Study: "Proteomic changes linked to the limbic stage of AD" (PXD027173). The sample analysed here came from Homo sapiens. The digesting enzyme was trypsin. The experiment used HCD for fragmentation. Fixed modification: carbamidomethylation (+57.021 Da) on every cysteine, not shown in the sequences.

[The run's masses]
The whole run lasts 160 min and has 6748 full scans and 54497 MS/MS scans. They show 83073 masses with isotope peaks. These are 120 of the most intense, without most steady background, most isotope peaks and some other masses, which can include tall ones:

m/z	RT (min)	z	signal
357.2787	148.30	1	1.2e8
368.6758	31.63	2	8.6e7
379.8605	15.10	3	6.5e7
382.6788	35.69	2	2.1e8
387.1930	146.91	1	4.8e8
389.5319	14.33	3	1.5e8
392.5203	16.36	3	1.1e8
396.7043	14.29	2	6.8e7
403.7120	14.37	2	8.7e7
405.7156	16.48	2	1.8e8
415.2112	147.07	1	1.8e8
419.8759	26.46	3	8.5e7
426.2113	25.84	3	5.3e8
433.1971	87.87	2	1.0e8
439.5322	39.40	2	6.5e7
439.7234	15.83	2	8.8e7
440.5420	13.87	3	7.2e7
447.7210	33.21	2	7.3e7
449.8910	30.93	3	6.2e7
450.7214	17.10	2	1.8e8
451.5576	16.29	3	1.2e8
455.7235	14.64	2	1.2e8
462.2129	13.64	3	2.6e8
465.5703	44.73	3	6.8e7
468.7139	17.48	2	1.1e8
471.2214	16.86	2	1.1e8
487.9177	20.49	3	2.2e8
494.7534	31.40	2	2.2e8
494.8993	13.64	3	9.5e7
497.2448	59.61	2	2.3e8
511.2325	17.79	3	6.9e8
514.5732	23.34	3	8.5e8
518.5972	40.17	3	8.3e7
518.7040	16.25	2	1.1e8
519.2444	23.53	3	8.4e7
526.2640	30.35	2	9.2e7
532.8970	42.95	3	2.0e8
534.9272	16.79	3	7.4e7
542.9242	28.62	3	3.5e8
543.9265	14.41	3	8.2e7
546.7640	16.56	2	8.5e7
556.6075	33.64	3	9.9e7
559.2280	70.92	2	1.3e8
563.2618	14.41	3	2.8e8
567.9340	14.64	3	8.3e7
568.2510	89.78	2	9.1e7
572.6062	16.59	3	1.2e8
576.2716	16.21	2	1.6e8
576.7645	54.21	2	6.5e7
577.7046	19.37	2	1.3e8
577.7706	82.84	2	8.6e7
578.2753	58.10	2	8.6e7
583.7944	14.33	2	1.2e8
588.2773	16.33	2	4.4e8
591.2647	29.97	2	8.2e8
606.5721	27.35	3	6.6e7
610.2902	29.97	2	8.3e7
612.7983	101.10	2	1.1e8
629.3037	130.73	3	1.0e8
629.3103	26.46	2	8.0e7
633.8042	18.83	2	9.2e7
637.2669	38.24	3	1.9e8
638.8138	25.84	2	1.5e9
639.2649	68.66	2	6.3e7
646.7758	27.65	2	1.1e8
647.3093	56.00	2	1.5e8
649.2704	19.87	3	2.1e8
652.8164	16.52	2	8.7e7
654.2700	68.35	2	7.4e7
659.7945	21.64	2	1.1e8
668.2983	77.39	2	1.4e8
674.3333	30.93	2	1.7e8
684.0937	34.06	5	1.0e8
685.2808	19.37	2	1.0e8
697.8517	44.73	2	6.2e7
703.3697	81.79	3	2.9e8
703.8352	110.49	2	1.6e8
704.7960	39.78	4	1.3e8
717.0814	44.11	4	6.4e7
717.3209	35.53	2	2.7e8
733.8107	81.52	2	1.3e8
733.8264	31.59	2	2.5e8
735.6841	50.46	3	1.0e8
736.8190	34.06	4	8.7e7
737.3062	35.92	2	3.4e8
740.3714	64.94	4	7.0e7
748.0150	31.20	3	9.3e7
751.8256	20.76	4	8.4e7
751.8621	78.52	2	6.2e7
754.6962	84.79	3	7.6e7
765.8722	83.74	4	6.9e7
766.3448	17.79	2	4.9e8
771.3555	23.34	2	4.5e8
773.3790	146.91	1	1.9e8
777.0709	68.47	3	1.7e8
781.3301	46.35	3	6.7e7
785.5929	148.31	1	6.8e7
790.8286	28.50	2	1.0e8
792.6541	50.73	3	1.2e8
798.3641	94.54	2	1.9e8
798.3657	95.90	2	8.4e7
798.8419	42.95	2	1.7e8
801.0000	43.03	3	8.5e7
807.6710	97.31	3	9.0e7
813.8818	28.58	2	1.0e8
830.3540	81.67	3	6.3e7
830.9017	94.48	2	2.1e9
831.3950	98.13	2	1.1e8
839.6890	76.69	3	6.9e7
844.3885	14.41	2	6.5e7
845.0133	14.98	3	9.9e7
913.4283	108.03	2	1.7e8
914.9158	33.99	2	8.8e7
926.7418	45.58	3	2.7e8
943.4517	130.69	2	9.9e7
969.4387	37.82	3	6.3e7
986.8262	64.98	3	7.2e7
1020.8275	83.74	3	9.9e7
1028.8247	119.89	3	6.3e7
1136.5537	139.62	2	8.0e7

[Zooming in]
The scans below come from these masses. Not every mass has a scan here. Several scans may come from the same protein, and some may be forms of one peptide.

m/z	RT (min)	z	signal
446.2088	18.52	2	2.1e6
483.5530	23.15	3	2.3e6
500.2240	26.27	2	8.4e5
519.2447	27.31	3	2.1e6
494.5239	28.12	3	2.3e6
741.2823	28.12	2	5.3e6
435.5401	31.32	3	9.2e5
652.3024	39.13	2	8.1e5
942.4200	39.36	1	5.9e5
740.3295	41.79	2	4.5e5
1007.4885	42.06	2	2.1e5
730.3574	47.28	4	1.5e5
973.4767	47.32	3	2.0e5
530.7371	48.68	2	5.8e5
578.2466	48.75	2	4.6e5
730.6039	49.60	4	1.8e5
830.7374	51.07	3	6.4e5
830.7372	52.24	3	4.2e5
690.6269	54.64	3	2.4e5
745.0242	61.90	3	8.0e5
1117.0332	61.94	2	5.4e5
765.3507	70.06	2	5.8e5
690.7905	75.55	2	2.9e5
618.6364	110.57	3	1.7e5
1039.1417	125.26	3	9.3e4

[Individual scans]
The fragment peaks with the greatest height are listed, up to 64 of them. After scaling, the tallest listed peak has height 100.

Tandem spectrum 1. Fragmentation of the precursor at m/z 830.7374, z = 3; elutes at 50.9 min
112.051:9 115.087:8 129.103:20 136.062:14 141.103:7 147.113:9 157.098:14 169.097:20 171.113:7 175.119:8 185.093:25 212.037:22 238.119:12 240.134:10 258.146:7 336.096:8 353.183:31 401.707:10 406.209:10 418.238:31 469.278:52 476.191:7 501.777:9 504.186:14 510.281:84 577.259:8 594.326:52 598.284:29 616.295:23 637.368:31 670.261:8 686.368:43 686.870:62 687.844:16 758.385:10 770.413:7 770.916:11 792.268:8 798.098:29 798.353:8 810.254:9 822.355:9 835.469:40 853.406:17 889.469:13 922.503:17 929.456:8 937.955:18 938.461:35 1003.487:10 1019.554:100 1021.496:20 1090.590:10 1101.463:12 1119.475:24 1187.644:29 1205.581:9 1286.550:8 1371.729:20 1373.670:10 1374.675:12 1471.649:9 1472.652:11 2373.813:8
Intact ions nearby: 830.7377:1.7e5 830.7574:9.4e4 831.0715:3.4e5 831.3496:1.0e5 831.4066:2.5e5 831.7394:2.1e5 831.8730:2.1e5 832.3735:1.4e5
Assigned peaks:
- y10+, 1019.55
- y10++, 510.28
- y14++ M+1, 686.87
- y12++, 594.33
- y4+, 469.28
- y14++, 686.37
- y8+, 835.47
- y19++ M+1, 938.46
- y8++, 418.24
- internal PAPS, 353.18
- y6+, 637.37
- b6-H2O+, 598.28
- y12+, 1187.64
- b3-H2O++, 185.09
- b11+, 1119.48
- b6+, 616.30
- y1-H2O+, 129.10
- b11-H3PO4+, 1021.50
- internal AP, 169.10
- y14+, 1371.73
- y19++, 937.96
- b9-H3PO4+, 853.41
- y9+, 922.50
- internal PAS[Phospho]PA, 504.19
- b11-H2O+, 1101.46
- b15-H3PO4+ M+1, 1374.68
- y16++ M+1, 770.92
- b15+ M+1, 1472.65
- y11+, 1090.59
- b2-H2O+, 240.13
- b15-H3PO4+, 1373.67
- y1+, 147.11
- b13-H3PO4+, 1205.58
- b15+, 1471.65
- internal PAS[Phospho], 336.10
- internal AP-CO, 141.10
- b2+, 258.15
- y16++, 770.41
- b9++, 476.19
Hits:
1. EKESAAPAS[Phospho]PAPSPAPSPTPAPPQK - high, 99%

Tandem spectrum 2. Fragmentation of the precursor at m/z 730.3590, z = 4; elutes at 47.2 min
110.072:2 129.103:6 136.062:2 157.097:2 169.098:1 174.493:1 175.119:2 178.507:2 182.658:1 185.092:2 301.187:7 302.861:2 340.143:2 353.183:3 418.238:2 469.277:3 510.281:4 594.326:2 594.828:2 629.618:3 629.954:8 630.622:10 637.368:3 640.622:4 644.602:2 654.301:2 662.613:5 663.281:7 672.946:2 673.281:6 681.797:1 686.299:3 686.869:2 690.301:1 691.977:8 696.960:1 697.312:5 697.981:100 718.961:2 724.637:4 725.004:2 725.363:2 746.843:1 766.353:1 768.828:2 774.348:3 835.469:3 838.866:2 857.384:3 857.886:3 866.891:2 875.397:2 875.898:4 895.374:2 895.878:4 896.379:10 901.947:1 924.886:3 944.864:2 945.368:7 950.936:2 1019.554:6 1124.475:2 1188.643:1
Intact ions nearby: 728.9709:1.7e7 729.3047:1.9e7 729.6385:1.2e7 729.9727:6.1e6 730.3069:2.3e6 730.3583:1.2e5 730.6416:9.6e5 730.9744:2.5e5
Assigned peaks:
- y10+, 1019.55
- y1-H2O+, 129.10
- y10++, 510.28
- b15++, 774.35
- y6+, 637.37
- b17-H2O++ M+1, 857.89
- y8+, 835.47
- y4+, 469.28
- b17-H2O++, 857.38
- y12++ M+1, 594.83
- b7+, 895.37
- y12++, 594.33
- b15-H3PO4++, 725.36
- b10+, 1124.48
- y8++, 418.24
- b13++, 690.30
Hits:
1. RAS[Phospho]NEKESAAPASPAPSPAPSPTPAPPQK - low, 50%
2. RASNEKES[Phospho]AAPASPAPSPAPSPTPAPPQK - very low, 25%
3. RASNEKESAAPAS[Phospho]PAPSPAPSPTPAPPQK - very low, 15%
The site of the modification is ambiguous.

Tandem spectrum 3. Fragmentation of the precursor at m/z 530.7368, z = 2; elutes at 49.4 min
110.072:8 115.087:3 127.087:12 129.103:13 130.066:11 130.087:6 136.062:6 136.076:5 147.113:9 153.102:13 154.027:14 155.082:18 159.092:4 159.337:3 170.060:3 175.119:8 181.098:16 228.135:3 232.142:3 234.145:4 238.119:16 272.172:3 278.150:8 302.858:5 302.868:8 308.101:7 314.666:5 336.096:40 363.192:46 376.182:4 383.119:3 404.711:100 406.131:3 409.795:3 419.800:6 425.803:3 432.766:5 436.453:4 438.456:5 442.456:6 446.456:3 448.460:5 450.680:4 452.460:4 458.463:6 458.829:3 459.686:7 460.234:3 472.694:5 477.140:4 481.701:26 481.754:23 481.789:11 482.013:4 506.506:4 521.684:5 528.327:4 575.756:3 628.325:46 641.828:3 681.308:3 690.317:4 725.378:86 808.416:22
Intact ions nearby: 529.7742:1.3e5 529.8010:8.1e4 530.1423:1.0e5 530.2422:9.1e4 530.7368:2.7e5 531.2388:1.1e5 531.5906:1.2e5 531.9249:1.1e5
Assigned peaks:
- y8-H3PO4++, 404.71
- y7+, 725.38
- y7++, 363.19
- y6+, 628.33
- b3+, 336.10
- y8-H3PO4+, 808.42
- b2+, 155.08
- b3-H3PO4+, 238.12
- a2+, 127.09
- y1+, 175.12
- a3+, 308.10
- y6++, 314.67
- y2+, 272.17
- y4+, 460.23
Hits:
1. GPT[Phospho]PPAMGPR - high, 99%

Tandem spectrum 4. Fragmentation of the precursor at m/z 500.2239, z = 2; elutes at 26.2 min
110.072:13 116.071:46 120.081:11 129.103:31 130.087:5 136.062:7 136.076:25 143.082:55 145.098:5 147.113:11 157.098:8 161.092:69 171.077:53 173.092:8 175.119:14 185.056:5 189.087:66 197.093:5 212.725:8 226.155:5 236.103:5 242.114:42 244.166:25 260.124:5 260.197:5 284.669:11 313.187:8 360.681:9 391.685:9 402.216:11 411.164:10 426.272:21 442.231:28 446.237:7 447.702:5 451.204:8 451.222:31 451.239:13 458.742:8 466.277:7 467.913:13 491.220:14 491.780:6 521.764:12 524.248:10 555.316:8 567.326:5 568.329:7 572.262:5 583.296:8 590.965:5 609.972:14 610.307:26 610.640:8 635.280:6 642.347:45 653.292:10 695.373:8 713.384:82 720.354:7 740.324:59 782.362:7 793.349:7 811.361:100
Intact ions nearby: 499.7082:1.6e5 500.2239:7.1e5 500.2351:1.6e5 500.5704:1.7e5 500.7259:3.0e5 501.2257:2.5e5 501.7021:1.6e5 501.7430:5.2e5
Assigned peaks:
- y7+, 811.36
- y7-H3PO4+, 713.38
- a2+, 161.09
- b2+, 189.09
- y6+, 740.32
- b2-H2O+, 171.08
- y6-H3PO4+, 642.35
- b3-H2O+, 242.11
- y1-H2O+, 129.10
- y2+, 244.17
- y4-H3PO4+, 426.27
- prec-H2O++, 491.22
- prec-H3PO4++, 451.24
- y1+, 147.11
- y4+, 524.25
- y3+, 411.16
- y5+, 653.29
- y5-H3PO4+, 555.32
- y3-H3PO4+, 313.19
- internal TA, 173.09
- y7-H2O+, 793.35
- y5-H2O+, 635.28
- y8-H2O++, 447.70
- y2-H2O+, 226.16
- y1-NH3+, 130.09
- b3+, 260.12
- internal TA-CO, 145.10
Hits:
1. STASELS[Phospho]PK - high, 99%

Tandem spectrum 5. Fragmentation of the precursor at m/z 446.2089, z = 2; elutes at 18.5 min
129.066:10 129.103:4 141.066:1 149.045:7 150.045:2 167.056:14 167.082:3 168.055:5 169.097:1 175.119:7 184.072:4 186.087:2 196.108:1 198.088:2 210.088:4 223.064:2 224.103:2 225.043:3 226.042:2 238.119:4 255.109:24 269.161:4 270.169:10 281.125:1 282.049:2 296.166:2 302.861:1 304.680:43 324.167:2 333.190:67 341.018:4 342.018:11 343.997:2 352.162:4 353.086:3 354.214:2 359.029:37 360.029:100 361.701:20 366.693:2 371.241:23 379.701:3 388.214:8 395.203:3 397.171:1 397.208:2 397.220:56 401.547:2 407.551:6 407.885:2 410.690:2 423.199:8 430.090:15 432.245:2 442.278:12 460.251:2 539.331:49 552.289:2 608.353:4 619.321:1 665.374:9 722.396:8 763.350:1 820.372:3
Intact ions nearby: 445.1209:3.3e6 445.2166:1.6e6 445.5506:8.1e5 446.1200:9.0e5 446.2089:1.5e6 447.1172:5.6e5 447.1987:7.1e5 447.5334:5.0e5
Assigned peaks:
- y7-H3PO4++, 333.19
- prec-H3PO4++, 397.22
- y5+, 539.33
- y6-H3PO4++, 304.68
- b4-H3PO4+, 255.11
- y3+, 371.24
- y8-H3PO4++, 361.70
- y4+, 442.28
- y5++, 270.17
- b2+, 129.07
- y7-H3PO4+, 665.37
- y8-H3PO4+, 722.40
- b6-H3PO4+, 423.20
- y1+, 175.12
- b5-H3PO4+, 352.16
- y6-H3PO4+, 608.35
- y8+, 820.37
- b4+, 353.09
- b3+, 186.09
- y8++, 410.69
- internal GGS[Phospho], 282.05
- y3-NH3+, 354.21
- y7+, 763.35
- internal PA, 169.10
- b8-H3PO4+, 619.32
Hits:
1. AGGS[Phospho]PAPVR - high, 99%

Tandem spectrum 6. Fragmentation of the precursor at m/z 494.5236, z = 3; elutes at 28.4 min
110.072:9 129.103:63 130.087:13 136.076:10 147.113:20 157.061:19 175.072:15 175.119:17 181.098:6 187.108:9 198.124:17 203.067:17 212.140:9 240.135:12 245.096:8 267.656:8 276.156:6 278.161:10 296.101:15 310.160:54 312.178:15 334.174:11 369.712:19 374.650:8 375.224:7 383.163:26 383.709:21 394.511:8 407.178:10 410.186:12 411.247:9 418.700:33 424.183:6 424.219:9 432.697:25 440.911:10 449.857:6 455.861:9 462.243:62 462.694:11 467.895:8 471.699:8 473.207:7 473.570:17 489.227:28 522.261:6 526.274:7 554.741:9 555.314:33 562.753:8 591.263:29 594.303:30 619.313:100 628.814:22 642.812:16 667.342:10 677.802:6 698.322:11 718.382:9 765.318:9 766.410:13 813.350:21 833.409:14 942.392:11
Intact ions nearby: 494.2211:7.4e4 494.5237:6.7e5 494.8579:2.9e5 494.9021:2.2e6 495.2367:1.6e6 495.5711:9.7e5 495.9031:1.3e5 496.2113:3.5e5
Assigned peaks:
- y11-H3PO4++, 591.26
- y7+, 813.35
- b2+, 203.07
- y1+, 175.12
- a2+, 175.07
- y2+, 312.18
- y8-H2O++, 462.69
- y8+, 942.39
- y6+, 698.32
- y7++, 407.18
- H immonium, 110.07
- y3+, 411.25
- y8++, 471.70
- y10-H3PO4++, 562.75
- y4+, 526.27
Hits:
1. SDGS[Phospho]LEDGDDVHR - high, 99%

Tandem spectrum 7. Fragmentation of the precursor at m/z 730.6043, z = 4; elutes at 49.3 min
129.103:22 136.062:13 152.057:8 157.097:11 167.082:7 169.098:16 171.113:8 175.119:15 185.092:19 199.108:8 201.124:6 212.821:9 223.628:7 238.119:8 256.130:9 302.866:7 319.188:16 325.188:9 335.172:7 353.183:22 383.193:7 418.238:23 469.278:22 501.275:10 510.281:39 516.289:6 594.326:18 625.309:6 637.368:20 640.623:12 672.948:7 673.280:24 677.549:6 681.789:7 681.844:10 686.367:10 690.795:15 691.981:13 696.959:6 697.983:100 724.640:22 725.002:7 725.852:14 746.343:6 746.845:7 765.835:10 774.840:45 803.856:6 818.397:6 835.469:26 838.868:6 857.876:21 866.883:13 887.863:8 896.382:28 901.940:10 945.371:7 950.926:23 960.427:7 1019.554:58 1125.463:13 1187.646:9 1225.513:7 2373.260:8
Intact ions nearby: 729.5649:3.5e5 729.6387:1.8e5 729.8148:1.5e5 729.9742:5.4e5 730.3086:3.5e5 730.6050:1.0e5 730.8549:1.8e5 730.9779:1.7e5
Relative to scan 1, this peptide measures about 429.20 Da heavier. Shared peaks include that scan's y6+, y8+, y8++, y10+, y10++, y12+, y12++ and y14++. Shifted by that mass, divided by the ion's charge: scan 1's b9++ to 690.80 (b13++ here).
Assigned peaks:
- y10+, 1019.55
- b15++, 774.84
- y10++, 510.28
- y8+, 835.47
- b19++, 950.93
- y8++, 418.24
- y1-H2O+, 129.10
- internal PASP, 353.18
- y4+, 469.28
- b17-H2O++, 857.88
- y6+, 637.37
- internal SP, 185.09
- y12++, 594.33
- internal AP, 169.10
- y6++, 319.19
- b13++, 690.80
- b15-H3PO4++, 725.85
- b17++, 866.88
- b10+, 1125.46
- internal SP-CO, 157.10
- y14++, 686.37
- b19-H3PO4++, 901.94
- y10-H2O++, 501.28
- b15-H2O++, 765.84
- internal PAS, 256.13
- y12+, 1187.65
- internal PT-CO, 171.11
- internal PT, 199.11
- internal PAS-H2O, 238.12
- internal PSPT, 383.19
- b13-H2O++, 681.79
- internal SP-H2O, 167.08
- b6-H2O++, 335.17
Hits:
1. RASN[Deamidated]EKES[Phospho]AAPASPAPSPAPSPTPAPPQK - fairly high, 90%

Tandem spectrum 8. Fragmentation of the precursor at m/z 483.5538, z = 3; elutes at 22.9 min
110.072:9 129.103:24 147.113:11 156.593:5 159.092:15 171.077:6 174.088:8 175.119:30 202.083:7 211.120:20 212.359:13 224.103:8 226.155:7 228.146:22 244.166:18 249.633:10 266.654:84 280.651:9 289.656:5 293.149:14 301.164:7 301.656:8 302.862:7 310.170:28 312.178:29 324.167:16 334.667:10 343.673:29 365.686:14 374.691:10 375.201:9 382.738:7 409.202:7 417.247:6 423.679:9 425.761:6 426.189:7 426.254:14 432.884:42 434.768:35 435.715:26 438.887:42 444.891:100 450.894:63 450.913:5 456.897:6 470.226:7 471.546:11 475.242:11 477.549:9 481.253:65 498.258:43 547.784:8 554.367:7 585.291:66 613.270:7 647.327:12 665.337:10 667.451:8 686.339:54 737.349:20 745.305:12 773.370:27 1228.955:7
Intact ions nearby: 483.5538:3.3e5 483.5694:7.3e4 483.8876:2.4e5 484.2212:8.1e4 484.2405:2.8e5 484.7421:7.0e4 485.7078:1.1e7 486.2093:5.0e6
Assigned peaks:
- y4+, 585.29
- b5-H3PO4+, 481.25
- prec-H3PO4+++, 450.89
- y5+, 686.34
- y3+, 498.26
- y1+, 175.12
- y5++, 343.67
- y2+, 312.18
- y6+, 773.37
- y7++, 435.72
- b2+, 228.15
- b2-NH3+, 211.12
- W immonium, 159.09
- y4++, 293.15
- b7-H2O+, 745.31
- b7-H3PO4+, 665.34
- y5-H2O++, 334.67
- y3++, 249.63
- H immonium, 110.07
- b8-H2O++, 423.68
- prec-H2O+++, 477.55
- y8-H3PO4++, 470.23
- b6-H3PO4++, 289.66
- y2++, 156.59
Hits:
1. ARPSS[Phospho]PSTSWHR - fairly high, 95%

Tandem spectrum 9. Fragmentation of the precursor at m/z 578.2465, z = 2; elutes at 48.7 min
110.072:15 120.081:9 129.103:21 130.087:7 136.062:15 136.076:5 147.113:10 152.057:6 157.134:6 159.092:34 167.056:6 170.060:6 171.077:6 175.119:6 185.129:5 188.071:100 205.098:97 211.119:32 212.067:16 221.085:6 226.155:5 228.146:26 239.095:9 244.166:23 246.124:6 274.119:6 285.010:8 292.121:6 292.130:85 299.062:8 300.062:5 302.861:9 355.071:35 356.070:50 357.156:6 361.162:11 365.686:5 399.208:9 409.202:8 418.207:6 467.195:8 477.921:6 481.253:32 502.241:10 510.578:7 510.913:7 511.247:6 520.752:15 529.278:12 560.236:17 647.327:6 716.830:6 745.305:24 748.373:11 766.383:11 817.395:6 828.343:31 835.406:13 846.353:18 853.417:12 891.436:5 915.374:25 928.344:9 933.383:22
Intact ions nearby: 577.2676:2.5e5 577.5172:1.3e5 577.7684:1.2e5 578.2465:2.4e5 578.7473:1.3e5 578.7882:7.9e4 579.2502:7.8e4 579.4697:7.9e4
Compared with scan 8, the neutral mass is about 293.16 Da lighter. The peaks in common include scan 8's b2+. Shifted by that mass: that scan's y3+ to 205.10 (y1+ here), y4+ to 292.13 (y2+ here).
Assigned peaks:
- y1+, 205.10
- y2+, 292.13
- W immonium, 159.09
- b5-H3PO4+, 481.25
- b2-NH3+, 211.12
- b2+, 228.15
- b7-H2O+, 745.31
- b9-H2O+, 933.38
- b8-H2O+, 846.35
- b9-H3PO4+, 853.42
- b8-H3PO4+, 766.38
- y8+, 928.34
- b9-H2O++, 467.20
- y2-H2O+, 274.12
Hits:
1. ARPSS[Phospho]PSTSW - medium, 75%
2. ARPS[Phospho]SPSTSW - very low, 10%
The site of the modification is ambiguous.

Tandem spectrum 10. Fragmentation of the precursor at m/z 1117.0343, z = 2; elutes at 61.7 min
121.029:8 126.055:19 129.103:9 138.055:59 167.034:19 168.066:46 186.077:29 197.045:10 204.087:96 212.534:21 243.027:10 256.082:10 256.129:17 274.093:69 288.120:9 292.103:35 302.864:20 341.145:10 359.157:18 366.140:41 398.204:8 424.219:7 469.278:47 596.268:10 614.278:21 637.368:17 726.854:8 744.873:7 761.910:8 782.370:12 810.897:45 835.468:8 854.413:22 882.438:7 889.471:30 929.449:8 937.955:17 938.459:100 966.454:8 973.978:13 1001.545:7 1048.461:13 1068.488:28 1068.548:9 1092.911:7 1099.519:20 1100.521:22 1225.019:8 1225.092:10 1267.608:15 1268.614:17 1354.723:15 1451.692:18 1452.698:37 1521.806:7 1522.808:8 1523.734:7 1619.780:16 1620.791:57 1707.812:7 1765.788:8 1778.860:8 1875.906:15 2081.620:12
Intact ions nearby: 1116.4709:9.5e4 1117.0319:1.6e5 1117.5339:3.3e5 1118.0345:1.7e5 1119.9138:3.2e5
Against scan 1, the neutral mass is about 257.14 Da lighter. Shared peaks include scan 1's y4+, y6+, y8+ and y19++. Moved by the same mass: that scan's b6+ to 359.16 (b4+ here).
Assigned peaks:
- a11+, 938.46
- y4+, 469.28
- y10+ M+1, 1100.52
- b7+, 614.28
- y10+, 1099.52
- y14+, 1451.69
- b4+, 359.16
- y6+, 637.37
- y12+ M+1, 1268.61
- internal PAS, 256.13
- y19++, 937.96
- y16+, 1619.78
- y12+, 1267.61
- b9+, 782.37
- b4-H2O+, 341.15
- b7-H2O+, 596.27
- b3+, 288.12
- y1-H2O+, 129.10
- y16-H3PO4+ M+1, 1522.81
- y19-NH3++, 929.45
- y8+, 835.47
- b11+, 966.45
- y16-H3PO4+, 1521.81
- internal PASPA, 424.22
- y10-H3PO4+, 1001.55
Hits:
1. ESAAPASPAPSPAPS[Phospho]PTPAPPQK - fairly high, 85%
2. ESAAPASPAPSPAPSPT[Phospho]PAPPQK - very low, 5%
The site of the modification is ambiguous.

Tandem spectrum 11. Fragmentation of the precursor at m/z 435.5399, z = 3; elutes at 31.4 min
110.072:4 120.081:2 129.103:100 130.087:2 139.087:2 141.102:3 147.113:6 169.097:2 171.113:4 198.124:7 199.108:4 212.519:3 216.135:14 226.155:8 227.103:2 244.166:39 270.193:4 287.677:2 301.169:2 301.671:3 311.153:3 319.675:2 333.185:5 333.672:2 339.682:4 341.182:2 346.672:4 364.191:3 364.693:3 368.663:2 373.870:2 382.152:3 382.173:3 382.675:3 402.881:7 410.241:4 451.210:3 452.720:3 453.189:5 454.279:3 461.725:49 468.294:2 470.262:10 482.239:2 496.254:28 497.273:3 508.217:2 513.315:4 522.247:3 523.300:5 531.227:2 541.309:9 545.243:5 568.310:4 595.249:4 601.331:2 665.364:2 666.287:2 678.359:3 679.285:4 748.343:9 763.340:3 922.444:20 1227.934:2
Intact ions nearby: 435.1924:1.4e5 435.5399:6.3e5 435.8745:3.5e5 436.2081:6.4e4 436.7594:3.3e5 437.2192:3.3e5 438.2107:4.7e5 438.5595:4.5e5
Assigned peaks:
- y1-H2O+, 129.10
- y2+, 244.17
- y9-H3PO4++, 496.25
- b2+, 216.14
- y4+, 470.26
- y2-H2O+, 226.16
- b2-H2O+, 198.12
- prec-H3PO4+++, 402.88
- y1+, 147.11
- y9++, 545.24
- H immonium, 110.07
- y6++, 339.68
- b2-NH3+, 199.11
- y6+, 678.36
- b9++, 531.23
- b9-H3PO4++, 482.24
- b6-H3PO4++, 333.67
- y1-NH3+, 130.09
- F immonium, 120.08
Hits:
1. SKPS[Phospho]FHAPEPK - high, 99%

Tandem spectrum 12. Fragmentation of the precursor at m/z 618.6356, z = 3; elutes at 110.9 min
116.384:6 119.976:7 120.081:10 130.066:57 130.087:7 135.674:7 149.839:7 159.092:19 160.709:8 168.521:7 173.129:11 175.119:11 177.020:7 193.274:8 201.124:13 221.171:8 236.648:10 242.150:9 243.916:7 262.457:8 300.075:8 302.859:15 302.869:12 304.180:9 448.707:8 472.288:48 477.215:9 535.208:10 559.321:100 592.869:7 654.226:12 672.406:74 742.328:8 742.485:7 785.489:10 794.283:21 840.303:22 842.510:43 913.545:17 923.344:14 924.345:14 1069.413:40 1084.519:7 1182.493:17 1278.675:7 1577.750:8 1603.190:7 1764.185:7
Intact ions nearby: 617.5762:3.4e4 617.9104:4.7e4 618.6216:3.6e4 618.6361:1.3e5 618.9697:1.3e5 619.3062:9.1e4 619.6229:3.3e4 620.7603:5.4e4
Assigned peaks:
- y5+, 559.32
- y6+, 672.41
- y4+, 472.29
- y8+, 842.51
- b9+, 1069.41
- b6+, 840.30
- W immonium, 159.09
- b10+, 1182.49
- y9+, 913.55
- b7-H2O+ M+1, 924.35
- b7-H2O+, 923.34
- internal LS, 201.12
- b5+, 654.23
- internal LS-CO, 173.13
- y1+, 175.12
- y7+, 785.49
- b9++, 535.21
- y4++, 236.65
- internal AGL, 242.15
- b6-H3PO4+, 742.33
- b10-H3PO4+, 1084.52
Hits:
1. RSS[Phospho]QDWTAGLLSPSLR - low, 50%
2. RS[Phospho]SQDWTAGLLSPSLR - low, 50%
The site of the modification is ambiguous.

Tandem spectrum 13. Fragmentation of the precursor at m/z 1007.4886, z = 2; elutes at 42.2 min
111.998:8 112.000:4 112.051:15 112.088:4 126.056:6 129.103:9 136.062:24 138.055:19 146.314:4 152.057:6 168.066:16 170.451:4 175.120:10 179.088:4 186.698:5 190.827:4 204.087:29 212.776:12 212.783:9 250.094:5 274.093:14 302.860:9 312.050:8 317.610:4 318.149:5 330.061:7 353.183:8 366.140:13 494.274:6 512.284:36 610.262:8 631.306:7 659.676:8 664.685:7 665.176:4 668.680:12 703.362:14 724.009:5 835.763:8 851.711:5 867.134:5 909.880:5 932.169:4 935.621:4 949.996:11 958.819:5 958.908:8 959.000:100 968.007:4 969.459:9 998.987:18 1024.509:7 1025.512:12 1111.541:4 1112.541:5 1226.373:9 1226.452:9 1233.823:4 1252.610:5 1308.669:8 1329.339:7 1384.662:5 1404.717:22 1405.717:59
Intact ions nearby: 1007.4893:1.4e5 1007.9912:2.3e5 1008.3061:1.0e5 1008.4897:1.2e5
Assigned peaks:
- b5-H3PO4+, 512.28
- y13+, 1404.72
- y1+, 175.12
- b5+, 610.26
- y9+, 1024.51
- y5+, 631.31
- y10+ M+1, 1112.54
- y10+, 1111.54
- R-NH3 immonium, 112.09
Hits:
1. AKTQT[Phospho]PPVSPAPQPTEER - medium, 75%
2. AKT[Phospho]QTPPVSPAPQPTEER - very low, 15%
The site of the modification is ambiguous.

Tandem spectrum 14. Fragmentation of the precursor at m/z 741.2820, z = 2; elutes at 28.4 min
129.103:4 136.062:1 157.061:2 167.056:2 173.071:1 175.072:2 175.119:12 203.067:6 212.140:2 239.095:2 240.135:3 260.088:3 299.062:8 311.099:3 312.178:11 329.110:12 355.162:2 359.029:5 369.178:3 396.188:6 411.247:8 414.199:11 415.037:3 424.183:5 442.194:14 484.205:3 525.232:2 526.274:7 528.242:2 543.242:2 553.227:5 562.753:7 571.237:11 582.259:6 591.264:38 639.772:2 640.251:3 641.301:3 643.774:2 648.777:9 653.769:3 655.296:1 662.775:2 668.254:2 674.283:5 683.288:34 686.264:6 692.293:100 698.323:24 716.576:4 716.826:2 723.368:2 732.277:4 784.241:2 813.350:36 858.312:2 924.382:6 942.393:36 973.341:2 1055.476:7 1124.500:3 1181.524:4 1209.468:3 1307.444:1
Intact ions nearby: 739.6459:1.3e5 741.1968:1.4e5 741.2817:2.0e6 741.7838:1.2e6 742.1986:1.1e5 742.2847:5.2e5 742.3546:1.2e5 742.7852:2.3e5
Same neutral mass as scan 6, at another charge and at about the same time. Recurring here: scan 6's b2+, y1+, y2+, y3+, y4+, y6+, y7+ and y8+.
Assigned peaks:
- prec-H3PO4++, 692.29
- y11-H3PO4++, 591.26
- y8+, 942.39
- y7+, 813.35
- y6+, 698.32
- b5-H3PO4+, 442.19
- b4-H3PO4+, 329.11
- y1+, 175.12
- y2+, 312.18
- b6-H3PO4+, 571.24
- y12-H3PO4++, 648.78
- y3+, 411.25
- y4+, 526.27
- y10-H3PO4++, 562.75
- y9+, 1055.48
- y8-H2O+, 924.38
- b2+, 203.07
- b7-H3PO4+, 686.26
- prec-H2O++, 732.28
- y11-H3PO4+, 1181.52
- b12-H3PO4+, 1209.47
- b3+, 260.09
- y10-H3PO4+, 1124.50
- y5+, 641.30
- y11++, 640.25
- b7+, 784.24
- a2+, 175.07
- b10-H3PO4+, 973.34
- y9++, 528.24
- b9-H3PO4+, 858.31
- b12+, 1307.44
Hits:
1. SDGS[Phospho]LEDGDDVHR - high, 99%

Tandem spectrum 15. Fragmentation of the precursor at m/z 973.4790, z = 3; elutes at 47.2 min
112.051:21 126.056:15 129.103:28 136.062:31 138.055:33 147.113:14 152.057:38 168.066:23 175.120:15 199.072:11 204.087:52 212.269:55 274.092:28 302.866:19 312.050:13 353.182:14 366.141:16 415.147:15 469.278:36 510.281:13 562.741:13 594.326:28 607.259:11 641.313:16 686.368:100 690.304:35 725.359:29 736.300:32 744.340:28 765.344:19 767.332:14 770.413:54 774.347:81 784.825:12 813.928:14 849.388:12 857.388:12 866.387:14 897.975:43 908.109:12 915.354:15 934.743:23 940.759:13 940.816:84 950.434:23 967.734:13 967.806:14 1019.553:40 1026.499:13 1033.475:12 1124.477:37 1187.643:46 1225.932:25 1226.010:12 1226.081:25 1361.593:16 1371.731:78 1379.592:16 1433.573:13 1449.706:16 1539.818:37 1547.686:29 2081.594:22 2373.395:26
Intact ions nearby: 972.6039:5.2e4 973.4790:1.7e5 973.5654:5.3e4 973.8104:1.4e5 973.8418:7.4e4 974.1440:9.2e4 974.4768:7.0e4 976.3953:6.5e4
Assigned peaks:
- y14++, 686.37
- prec-H3PO4+++, 940.82
- b15++, 774.35
- y14+, 1371.73
- y16++, 770.41
- y12+, 1187.64
- y19++, 897.98
- y10+, 1019.55
- b10+, 1124.48
- y16+, 1539.82
- y4+, 469.28
- b13++, 690.30
- b15+, 1547.69
- b15-H3PO4++, 725.36
- y1-H2O+, 129.10
- y12++, 594.33
- b19++, 950.43
- b15-H2O++, 765.34
- b13-H2O+, 1361.59
- b13+, 1379.59
- b13-H3PO4++, 641.31
- b15-H3PO4+, 1449.71
- prec-NH3+++, 967.81
- y1+, 147.11
- y17++, 813.93
- internal PASP, 353.18
- b17++, 866.39
- b10-H3PO4+, 1026.50
- b10++, 562.74
- y10++, 510.28
- b17-H2O++, 857.39
- b21-H2O++, 1033.48
Hits:
1. RAS[Phospho]NEKESAAPASPAPSPAPSPTPAPPQK - low, 45%
2. RASNEKES[Phospho]AAPASPAPSPAPSPTPAPPQK - low, 45%
The site of the modification is ambiguous.

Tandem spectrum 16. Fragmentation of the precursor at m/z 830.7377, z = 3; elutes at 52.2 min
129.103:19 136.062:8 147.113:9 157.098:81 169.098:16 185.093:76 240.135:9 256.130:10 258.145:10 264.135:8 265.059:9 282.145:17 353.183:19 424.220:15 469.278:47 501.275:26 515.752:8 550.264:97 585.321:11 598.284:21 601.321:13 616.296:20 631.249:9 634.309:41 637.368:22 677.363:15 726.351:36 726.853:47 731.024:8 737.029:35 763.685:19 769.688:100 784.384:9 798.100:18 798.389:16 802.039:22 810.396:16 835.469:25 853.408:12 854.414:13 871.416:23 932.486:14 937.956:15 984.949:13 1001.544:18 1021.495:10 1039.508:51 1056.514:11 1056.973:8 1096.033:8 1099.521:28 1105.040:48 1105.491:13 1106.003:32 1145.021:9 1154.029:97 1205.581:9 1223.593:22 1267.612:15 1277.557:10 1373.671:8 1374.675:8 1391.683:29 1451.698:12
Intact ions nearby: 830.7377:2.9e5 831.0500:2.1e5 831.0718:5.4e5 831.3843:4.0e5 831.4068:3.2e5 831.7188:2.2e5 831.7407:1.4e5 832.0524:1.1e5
Same precursor as scan 1. A modification may sit on another residue here, which would move the fragments between the two sites. Recurring here: that scan's b2+, b6+, y1+, y4+, y6+, y8+ and y19++.
Assigned peaks:
- y10++, 550.26
- b3-H2O++, 185.09
- b11+, 1039.51
- y4+, 469.28
- y14++ M+1, 726.85
- y12++, 634.31
- y14++, 726.35
- b15+, 1391.68
- y10+, 1099.52
- y10-H3PO4++, 501.28
- y8+, 835.47
- b9+, 871.42
- b13+, 1223.59
- y6+, 637.37
- b6-H2O+, 598.28
- b6+, 616.30
- internal PASP, 353.18
- y1-H2O+, 129.10
- y10-H3PO4+, 1001.54
- internal PSP, 282.15
- y16++, 810.40
- internal AP, 169.10
- y12+, 1267.61
- y19++, 937.96
- y14-H3PO4++, 677.36
- internal PASPA, 424.22
- b9-H2O+ M+1, 854.41
- b9-H2O+, 853.41
- y14+, 1451.70
- y12-H3PO4++, 585.32
- b11-H2O+, 1021.50
- internal PAS, 256.13
- b2+, 258.15
- internal PAPS[Phospho]PT, 631.25
- b13-H2O+, 1205.58
- b8+, 784.38
- b2-H2O+, 240.14
- internal PS[Phospho], 265.06
- y1+, 147.11
- internal PSP-H2O, 264.14
- b15-H2O+ M+1, 1374.68
- b15-H2O+, 1373.67
Hits:
1. EKESAAPASPAPSPAPS[Phospho]PTPAPPQK - fairly high, 85%

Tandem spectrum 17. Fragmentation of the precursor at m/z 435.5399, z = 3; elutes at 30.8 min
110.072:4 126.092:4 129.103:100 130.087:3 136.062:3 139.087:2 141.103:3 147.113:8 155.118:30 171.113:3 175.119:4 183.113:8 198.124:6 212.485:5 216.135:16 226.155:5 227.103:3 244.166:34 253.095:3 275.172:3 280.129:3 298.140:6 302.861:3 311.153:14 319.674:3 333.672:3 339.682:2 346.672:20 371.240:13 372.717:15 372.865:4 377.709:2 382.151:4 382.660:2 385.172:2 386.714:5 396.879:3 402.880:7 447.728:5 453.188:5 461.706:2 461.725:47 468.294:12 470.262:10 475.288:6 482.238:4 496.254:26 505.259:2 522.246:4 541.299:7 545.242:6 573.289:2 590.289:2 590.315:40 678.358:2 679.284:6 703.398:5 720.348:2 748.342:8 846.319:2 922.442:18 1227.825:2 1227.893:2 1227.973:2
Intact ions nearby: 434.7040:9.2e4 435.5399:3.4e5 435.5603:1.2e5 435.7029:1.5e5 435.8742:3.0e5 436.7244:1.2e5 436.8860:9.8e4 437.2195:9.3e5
The same precursor as scan 11. The peaks in common include scan 11's b2+, y1+, y2+, y4+, y6+, y6++ and y9++.
Assigned peaks:
- y1-H2O+, 129.10
- y2+, 244.17
- y9-H3PO4++, 496.25
- b2+, 216.14
- y4+, 470.26
- y1+, 147.11
- prec-H3PO4+++, 402.88
- y5+, 541.30
- b2-H2O+, 198.12
- internal APE, 298.14
- y9++, 545.24
- y2-H2O+, 226.16
- y8-H3PO4++, 447.73
- b9-H3PO4++, 482.24
- H immonium, 110.07
- b6-H3PO4++, 333.67
- y1-NH3+, 130.09
- internal APE-H2O, 280.13
- b6++, 382.66
- y6+, 678.36
- y6++, 339.68
Hits:
1. SKPS[Phospho]FHAPEPK - high, 99%

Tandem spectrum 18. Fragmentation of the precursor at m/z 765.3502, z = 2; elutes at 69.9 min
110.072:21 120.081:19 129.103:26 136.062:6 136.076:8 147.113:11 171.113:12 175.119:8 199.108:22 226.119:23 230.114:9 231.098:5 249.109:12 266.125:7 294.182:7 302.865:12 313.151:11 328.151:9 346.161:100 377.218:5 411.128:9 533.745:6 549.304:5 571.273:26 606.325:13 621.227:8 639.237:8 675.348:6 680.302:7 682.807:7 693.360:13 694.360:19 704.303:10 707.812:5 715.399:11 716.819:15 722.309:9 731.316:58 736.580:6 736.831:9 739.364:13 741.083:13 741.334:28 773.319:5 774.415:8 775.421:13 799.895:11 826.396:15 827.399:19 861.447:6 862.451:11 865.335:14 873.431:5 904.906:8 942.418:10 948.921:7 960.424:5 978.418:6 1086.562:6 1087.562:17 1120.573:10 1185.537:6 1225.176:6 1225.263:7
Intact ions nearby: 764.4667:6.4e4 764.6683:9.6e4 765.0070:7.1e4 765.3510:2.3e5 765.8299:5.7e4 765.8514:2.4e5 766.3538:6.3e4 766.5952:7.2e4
Assigned peaks:
- y3+, 346.16
- y5+, 571.27
- y8+, 826.40
- y7+, 739.36
- b7-H3PO4+, 693.36
- b6-H3PO4+, 606.33
- y2+, 249.11
- b3-H3PO4+, 313.15
- b6+, 704.30
- b2+, 230.11
- y3-H2O+, 328.15
- b3+, 411.13
- internal PPV, 294.18
- b9-H3PO4+, 861.45
- b11-H3PO4+, 1086.56
- y2-H2O+, 231.10
- b7-H2O+, 773.32
- internal PPVSPA, 549.30
Hits:
1. TQT[Phospho]PPVSPAPQPTE - high, 98%

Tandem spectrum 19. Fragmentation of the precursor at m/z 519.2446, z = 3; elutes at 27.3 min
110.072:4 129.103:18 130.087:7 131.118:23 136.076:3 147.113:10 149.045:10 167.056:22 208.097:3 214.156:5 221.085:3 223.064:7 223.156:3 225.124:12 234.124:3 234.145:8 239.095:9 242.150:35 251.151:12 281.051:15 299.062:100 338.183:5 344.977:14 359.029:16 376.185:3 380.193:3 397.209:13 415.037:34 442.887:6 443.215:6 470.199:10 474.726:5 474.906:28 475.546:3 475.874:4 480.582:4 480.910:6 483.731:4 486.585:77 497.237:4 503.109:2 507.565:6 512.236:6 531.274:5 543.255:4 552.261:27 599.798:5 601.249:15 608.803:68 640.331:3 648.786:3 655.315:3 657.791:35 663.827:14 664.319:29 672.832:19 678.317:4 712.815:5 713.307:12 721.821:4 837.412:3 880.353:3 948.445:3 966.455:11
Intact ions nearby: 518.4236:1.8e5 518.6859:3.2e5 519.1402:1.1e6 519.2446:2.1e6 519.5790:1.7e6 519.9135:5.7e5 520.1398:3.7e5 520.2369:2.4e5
Assigned peaks:
- prec-H3PO4+++, 486.59
- y10-H3PO4++, 608.80
- b2+, 242.15
- y10++, 657.79
- y9-H3PO4++, 552.26
- y11-H3PO4++, 672.83
- y1-H2O+, 129.10
- y9++, 601.25
- y3+, 397.21
- y11-NH3++, 713.31
- b2-NH3+, 225.12
- internal LH, 251.15
- y8-H3PO4+, 966.46
- y1+, 147.11
- y2+, 234.15
- y1-NH3+, 130.09
- y4+, 512.24
- a2+, 214.16
- y11-H2O++, 712.82
- b9-H3PO4++, 531.27
- y8-H3PO4++, 483.73
- H immonium, 110.07
- y11++, 721.82
- y5+, 640.33
- y7-H3PO4+, 837.41
- internal LHE, 380.19
- y6-NH3++, 376.19
- Y immonium, 136.08
- y10-H2O++, 648.79
- internal LH-CO, 223.16
Hits:
1. LQLHES[Phospho]QKDYSK - high, 99%

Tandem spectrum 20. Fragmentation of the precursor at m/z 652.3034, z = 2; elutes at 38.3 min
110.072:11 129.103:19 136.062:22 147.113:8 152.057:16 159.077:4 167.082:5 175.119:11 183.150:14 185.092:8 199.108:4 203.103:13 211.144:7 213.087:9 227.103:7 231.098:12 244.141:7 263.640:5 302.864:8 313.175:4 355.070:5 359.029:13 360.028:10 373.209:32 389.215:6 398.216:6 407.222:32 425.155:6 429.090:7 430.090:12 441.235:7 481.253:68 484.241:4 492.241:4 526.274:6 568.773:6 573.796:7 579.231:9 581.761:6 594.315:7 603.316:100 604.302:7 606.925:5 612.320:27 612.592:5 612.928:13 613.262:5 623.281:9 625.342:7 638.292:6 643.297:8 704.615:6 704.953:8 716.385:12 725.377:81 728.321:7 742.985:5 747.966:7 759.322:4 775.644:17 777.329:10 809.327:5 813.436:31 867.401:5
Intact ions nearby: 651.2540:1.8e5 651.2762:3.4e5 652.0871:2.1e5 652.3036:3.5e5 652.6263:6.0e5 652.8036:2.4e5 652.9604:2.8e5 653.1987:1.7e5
Compared with scan 3, this peptide measures about 243.13 Da heavier. Recurring here: scan 3's y1+ and y7+. Shifted by that mass: scan 3's b2+ to 398.22 (b4+ here), b3+ to 579.23 (b5+ here).
Assigned peaks:
- prec-H3PO4++, 603.32
- y7+, 725.38
- b5-H3PO4+, 481.25
- y1+, 175.12
- b5+, 579.23
- prec-H2O++, 643.30
- b2+, 244.14
- b4+, 398.22
Hits:
1. SRGPT[Phospho]PPAMGPR - fairly high, 90%

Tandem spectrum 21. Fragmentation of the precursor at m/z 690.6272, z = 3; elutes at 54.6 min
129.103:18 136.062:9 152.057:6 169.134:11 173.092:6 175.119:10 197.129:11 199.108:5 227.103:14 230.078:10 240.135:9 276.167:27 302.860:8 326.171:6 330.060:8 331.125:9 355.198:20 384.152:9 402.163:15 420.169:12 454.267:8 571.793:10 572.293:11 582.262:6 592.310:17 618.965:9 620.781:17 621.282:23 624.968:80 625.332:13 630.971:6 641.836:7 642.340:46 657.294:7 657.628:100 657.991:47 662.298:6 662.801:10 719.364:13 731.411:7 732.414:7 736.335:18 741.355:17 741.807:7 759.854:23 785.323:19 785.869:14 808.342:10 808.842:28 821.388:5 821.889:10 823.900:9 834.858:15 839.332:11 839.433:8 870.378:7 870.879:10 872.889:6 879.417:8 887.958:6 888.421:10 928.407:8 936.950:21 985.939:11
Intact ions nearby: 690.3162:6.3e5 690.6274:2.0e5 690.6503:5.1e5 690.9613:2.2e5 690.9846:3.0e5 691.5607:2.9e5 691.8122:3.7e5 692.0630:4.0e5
Assigned peaks:
- y2+, 276.17
- y13++, 785.32
- y13-H3PO4++, 736.34
- b5+, 402.16
- y14++, 834.86
- y14-H3PO4++, 785.87
- y1+, 175.12
- y15-H3PO4++ M+1, 821.89
- y15++ M+1, 870.88
- b3+, 230.08
- b4+, 331.13
- b5-H2O+, 384.15
- y12++, 741.81
- y15++, 870.38
- y11-H3PO4++, 657.29
- y15-H3PO4++, 821.39
Hits:
1. GGDTAVSACQIHS[Phospho]DSLDTR - low, 60%
2. GGDTAVSACQIHSDS[Phospho]LDTR - very low, 30%
The site of the modification is ambiguous.

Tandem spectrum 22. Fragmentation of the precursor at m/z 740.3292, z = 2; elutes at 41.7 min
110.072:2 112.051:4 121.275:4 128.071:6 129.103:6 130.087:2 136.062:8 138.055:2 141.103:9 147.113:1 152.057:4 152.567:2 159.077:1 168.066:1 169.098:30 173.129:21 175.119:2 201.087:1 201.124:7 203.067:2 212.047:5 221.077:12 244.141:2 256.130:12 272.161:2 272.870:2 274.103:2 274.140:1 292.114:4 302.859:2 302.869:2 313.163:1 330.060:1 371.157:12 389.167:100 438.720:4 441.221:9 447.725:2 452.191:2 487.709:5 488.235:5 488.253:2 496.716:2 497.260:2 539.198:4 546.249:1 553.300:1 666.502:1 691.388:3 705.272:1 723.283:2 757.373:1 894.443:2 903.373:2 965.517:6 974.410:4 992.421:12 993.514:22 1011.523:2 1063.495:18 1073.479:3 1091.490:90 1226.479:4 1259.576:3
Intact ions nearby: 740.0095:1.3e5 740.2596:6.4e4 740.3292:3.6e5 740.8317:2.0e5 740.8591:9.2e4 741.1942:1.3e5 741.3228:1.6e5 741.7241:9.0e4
Assigned peaks:
- y4+, 389.17
- b10+, 1091.49
- internal PA, 169.10
- b10-H3PO4+, 993.51
- a10+, 1063.50
- y4-H2O+, 371.16
- internal PAS, 256.13
- b9+, 992.42
- y2+, 221.08
- b4-H3PO4+, 441.22
- internal PA-CO, 141.10
- y5+, 488.24
- b9-H2O++, 487.71
- y3+, 292.11
- b4+, 539.20
- b9-H2O+, 974.41
- b10-H2O+, 1073.48
- b12+, 1259.58
- b2+, 244.14
- b9-H3PO4++, 447.73
- b6+, 723.28
- b9-H3PO4+, 894.44
- y3-H2O+, 274.10
- b10-H3PO4++, 497.26
- b8-H2O++, 452.19
- b8-H2O+, 903.37
- b9++, 496.72
- internal TAV, 272.16
- y2-H2O+, 203.07
- internal PSPTAV, 553.30
- b10++, 546.25
- internal AS, 159.08
- b6-H2O+, 705.27
- b3-H3PO4+, 313.16
- y8+, 757.37
Hits:
1. RSS[Phospho]QPSPTAVPASD - fairly high, 90%
2. RS[Phospho]SQPSPTAVPASD - very low, 10%
The site of the modification is ambiguous.

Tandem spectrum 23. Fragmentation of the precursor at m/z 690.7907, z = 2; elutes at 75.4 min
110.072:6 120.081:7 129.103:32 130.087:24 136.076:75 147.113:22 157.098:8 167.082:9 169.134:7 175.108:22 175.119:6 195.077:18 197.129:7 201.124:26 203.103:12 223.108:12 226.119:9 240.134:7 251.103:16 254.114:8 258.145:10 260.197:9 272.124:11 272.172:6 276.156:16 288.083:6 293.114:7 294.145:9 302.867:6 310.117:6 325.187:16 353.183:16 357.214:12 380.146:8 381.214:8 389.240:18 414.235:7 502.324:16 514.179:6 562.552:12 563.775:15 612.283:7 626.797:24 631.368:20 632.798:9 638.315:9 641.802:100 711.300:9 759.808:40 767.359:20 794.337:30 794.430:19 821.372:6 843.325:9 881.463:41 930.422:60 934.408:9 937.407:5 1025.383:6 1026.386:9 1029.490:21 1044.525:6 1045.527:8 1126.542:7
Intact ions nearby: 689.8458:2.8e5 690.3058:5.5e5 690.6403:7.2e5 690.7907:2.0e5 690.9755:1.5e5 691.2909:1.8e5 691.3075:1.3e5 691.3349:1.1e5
Assigned peaks:
- prec-H3PO4++, 641.80
- Y immonium, 136.08
- y8+, 930.42
- y1-H2O+, 129.10
- y1-NH3+, 130.09
- y1+, 147.11
- y9+, 1029.49
- y7+, 767.36
- b4-H3PO4+, 353.18
- y10++, 563.78
- y6+, 638.32
- b3-H3PO4+, 254.11
- y3+, 381.21
- F immonium, 120.08
- y10+, 1126.54
Hits:
1. SS[Phospho]PVYEDAASFK - medium, 65%
2. S[Phospho]SPVYEDAASFK - very low, 35%
The site of the modification is ambiguous.

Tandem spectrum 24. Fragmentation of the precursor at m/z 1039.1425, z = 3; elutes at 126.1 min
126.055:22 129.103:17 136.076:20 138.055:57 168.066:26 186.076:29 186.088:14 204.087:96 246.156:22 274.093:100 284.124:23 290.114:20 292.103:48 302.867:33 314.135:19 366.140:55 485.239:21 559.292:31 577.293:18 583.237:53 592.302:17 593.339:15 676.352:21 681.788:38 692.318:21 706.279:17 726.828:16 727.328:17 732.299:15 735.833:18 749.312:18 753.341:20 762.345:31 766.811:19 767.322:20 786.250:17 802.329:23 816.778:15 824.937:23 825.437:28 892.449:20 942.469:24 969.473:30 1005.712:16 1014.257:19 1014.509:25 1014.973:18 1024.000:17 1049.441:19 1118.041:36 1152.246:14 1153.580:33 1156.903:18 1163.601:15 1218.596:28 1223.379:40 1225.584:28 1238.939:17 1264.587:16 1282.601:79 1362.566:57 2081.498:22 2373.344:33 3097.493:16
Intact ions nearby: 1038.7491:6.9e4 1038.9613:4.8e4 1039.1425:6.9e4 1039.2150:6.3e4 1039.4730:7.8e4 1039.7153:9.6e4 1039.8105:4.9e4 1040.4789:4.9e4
Assigned peaks:
- y12+, 1362.57
- b6+, 583.24
- y12++, 681.79
- y5+, 559.29
- y9+, 969.47
- y9++, 485.24
- b8+, 767.32
- b8-H2O+, 749.31
- y1-H2O+, 129.10
- y12-H3PO4+, 1264.59
Hits:
1. PSPEGDPSPPPPPMSALVPDT[Phospho]PPDTPPAM[Oxidation]K - low, 45%

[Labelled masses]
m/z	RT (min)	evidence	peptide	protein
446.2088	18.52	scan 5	AGGS[Phospho]PAPVR	MAP7D1
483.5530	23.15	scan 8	ARPSS[Phospho]PSTSWHR	MAP7D1
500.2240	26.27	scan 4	STASELS[Phospho]PK	MAP7D1
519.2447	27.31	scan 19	LQLHES[Phospho]QKDYSK	a variant or close relative of CTTN
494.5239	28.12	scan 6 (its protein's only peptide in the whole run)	SDGS[Phospho]LEDGDDVHR	SERINC1 (rests on one peptide)
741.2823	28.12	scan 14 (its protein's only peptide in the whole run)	SDGS[Phospho]LEDGDDVHR	SERINC1 (rests on one peptide)
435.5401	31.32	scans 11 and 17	SKPS[Phospho]FHAPEPK	MAP4K4
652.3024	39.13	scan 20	SRGPT[Phospho]PPAMGPR	MAP7D1
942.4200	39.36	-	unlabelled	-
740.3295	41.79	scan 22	RSS[Phospho]QPSPTAVPASD (site uncertain)	MAP7D1
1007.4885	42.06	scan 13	AKTQT[Phospho]PPVSPAPQPTEER (site uncertain)	CTTN
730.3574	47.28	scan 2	RAS[Phospho]NEKESAAPASPAPSPAPSPTPAPPQK (site uncertain)	MAP7D1
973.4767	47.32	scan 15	RAS[Phospho]NEKESAAPASPAPSPAPSPTPAPPQK (site uncertain)	MAP7D1
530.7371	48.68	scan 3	GPT[Phospho]PPAMGPR	MAP7D1
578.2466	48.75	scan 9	ARPSS[Phospho]PSTSW (site uncertain)	MAP7D1
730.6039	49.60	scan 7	RASN[Deamidated]EKES[Phospho]AAPASPAPSPAPSPTPAPPQK	MAP7D1
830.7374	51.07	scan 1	EKESAAPAS[Phospho]PAPSPAPSPTPAPPQK	MAP7D1
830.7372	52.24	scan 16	EKESAAPASPAPSPAPS[Phospho]PTPAPPQK	MAP7D1
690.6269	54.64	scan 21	GGDTAVSACQIHS[Phospho]DSLDTR (site uncertain)	SPHKAP
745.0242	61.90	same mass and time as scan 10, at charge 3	ESAAPASPAPSPAPS[Phospho]PTPAPPQK (site uncertain)	MAP7D1
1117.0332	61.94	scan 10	ESAAPASPAPSPAPS[Phospho]PTPAPPQK (site uncertain)	MAP7D1
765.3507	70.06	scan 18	TQT[Phospho]PPVSPAPQPTE	CTTN
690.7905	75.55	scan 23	SS[Phospho]PVYEDAASFK (site uncertain)	CTTN
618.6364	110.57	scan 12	RSS[Phospho]QDWTAGLLSPSLR (site uncertain)	SPHKAP
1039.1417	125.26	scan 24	PSPEGDPSPPPPPMSALVPDT[Phospho]PPDTPPAM[Oxidation]K (only a guess)	MAP7D1, if the peptide is right

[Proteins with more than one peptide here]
- Scans 1, 2, 3, 4, 5, 7, 8, 9, 10, 15, 16, 20 and 22: 10 peptides of MAP7 domain-containing protein 1 (MAP7D1, Q3KQU3). These scans cover residues 93-104, 111-124, 396-404, 454-462, 465-476 and 532-560 of its 841 residues. Scan 24 may belong here too.
- Scans 12 and 21: 2 peptides of A-kinase anchor protein SPHKAP (SPHKAP, Q2M3C7). These scans cover residues 1214-1229 and 1471-1489 of its 1700 residues.
- Scans 13, 18, 19 and 23: 4 peptides of Src substrate cortactin (CTTN, Q14247) or of its close relatives.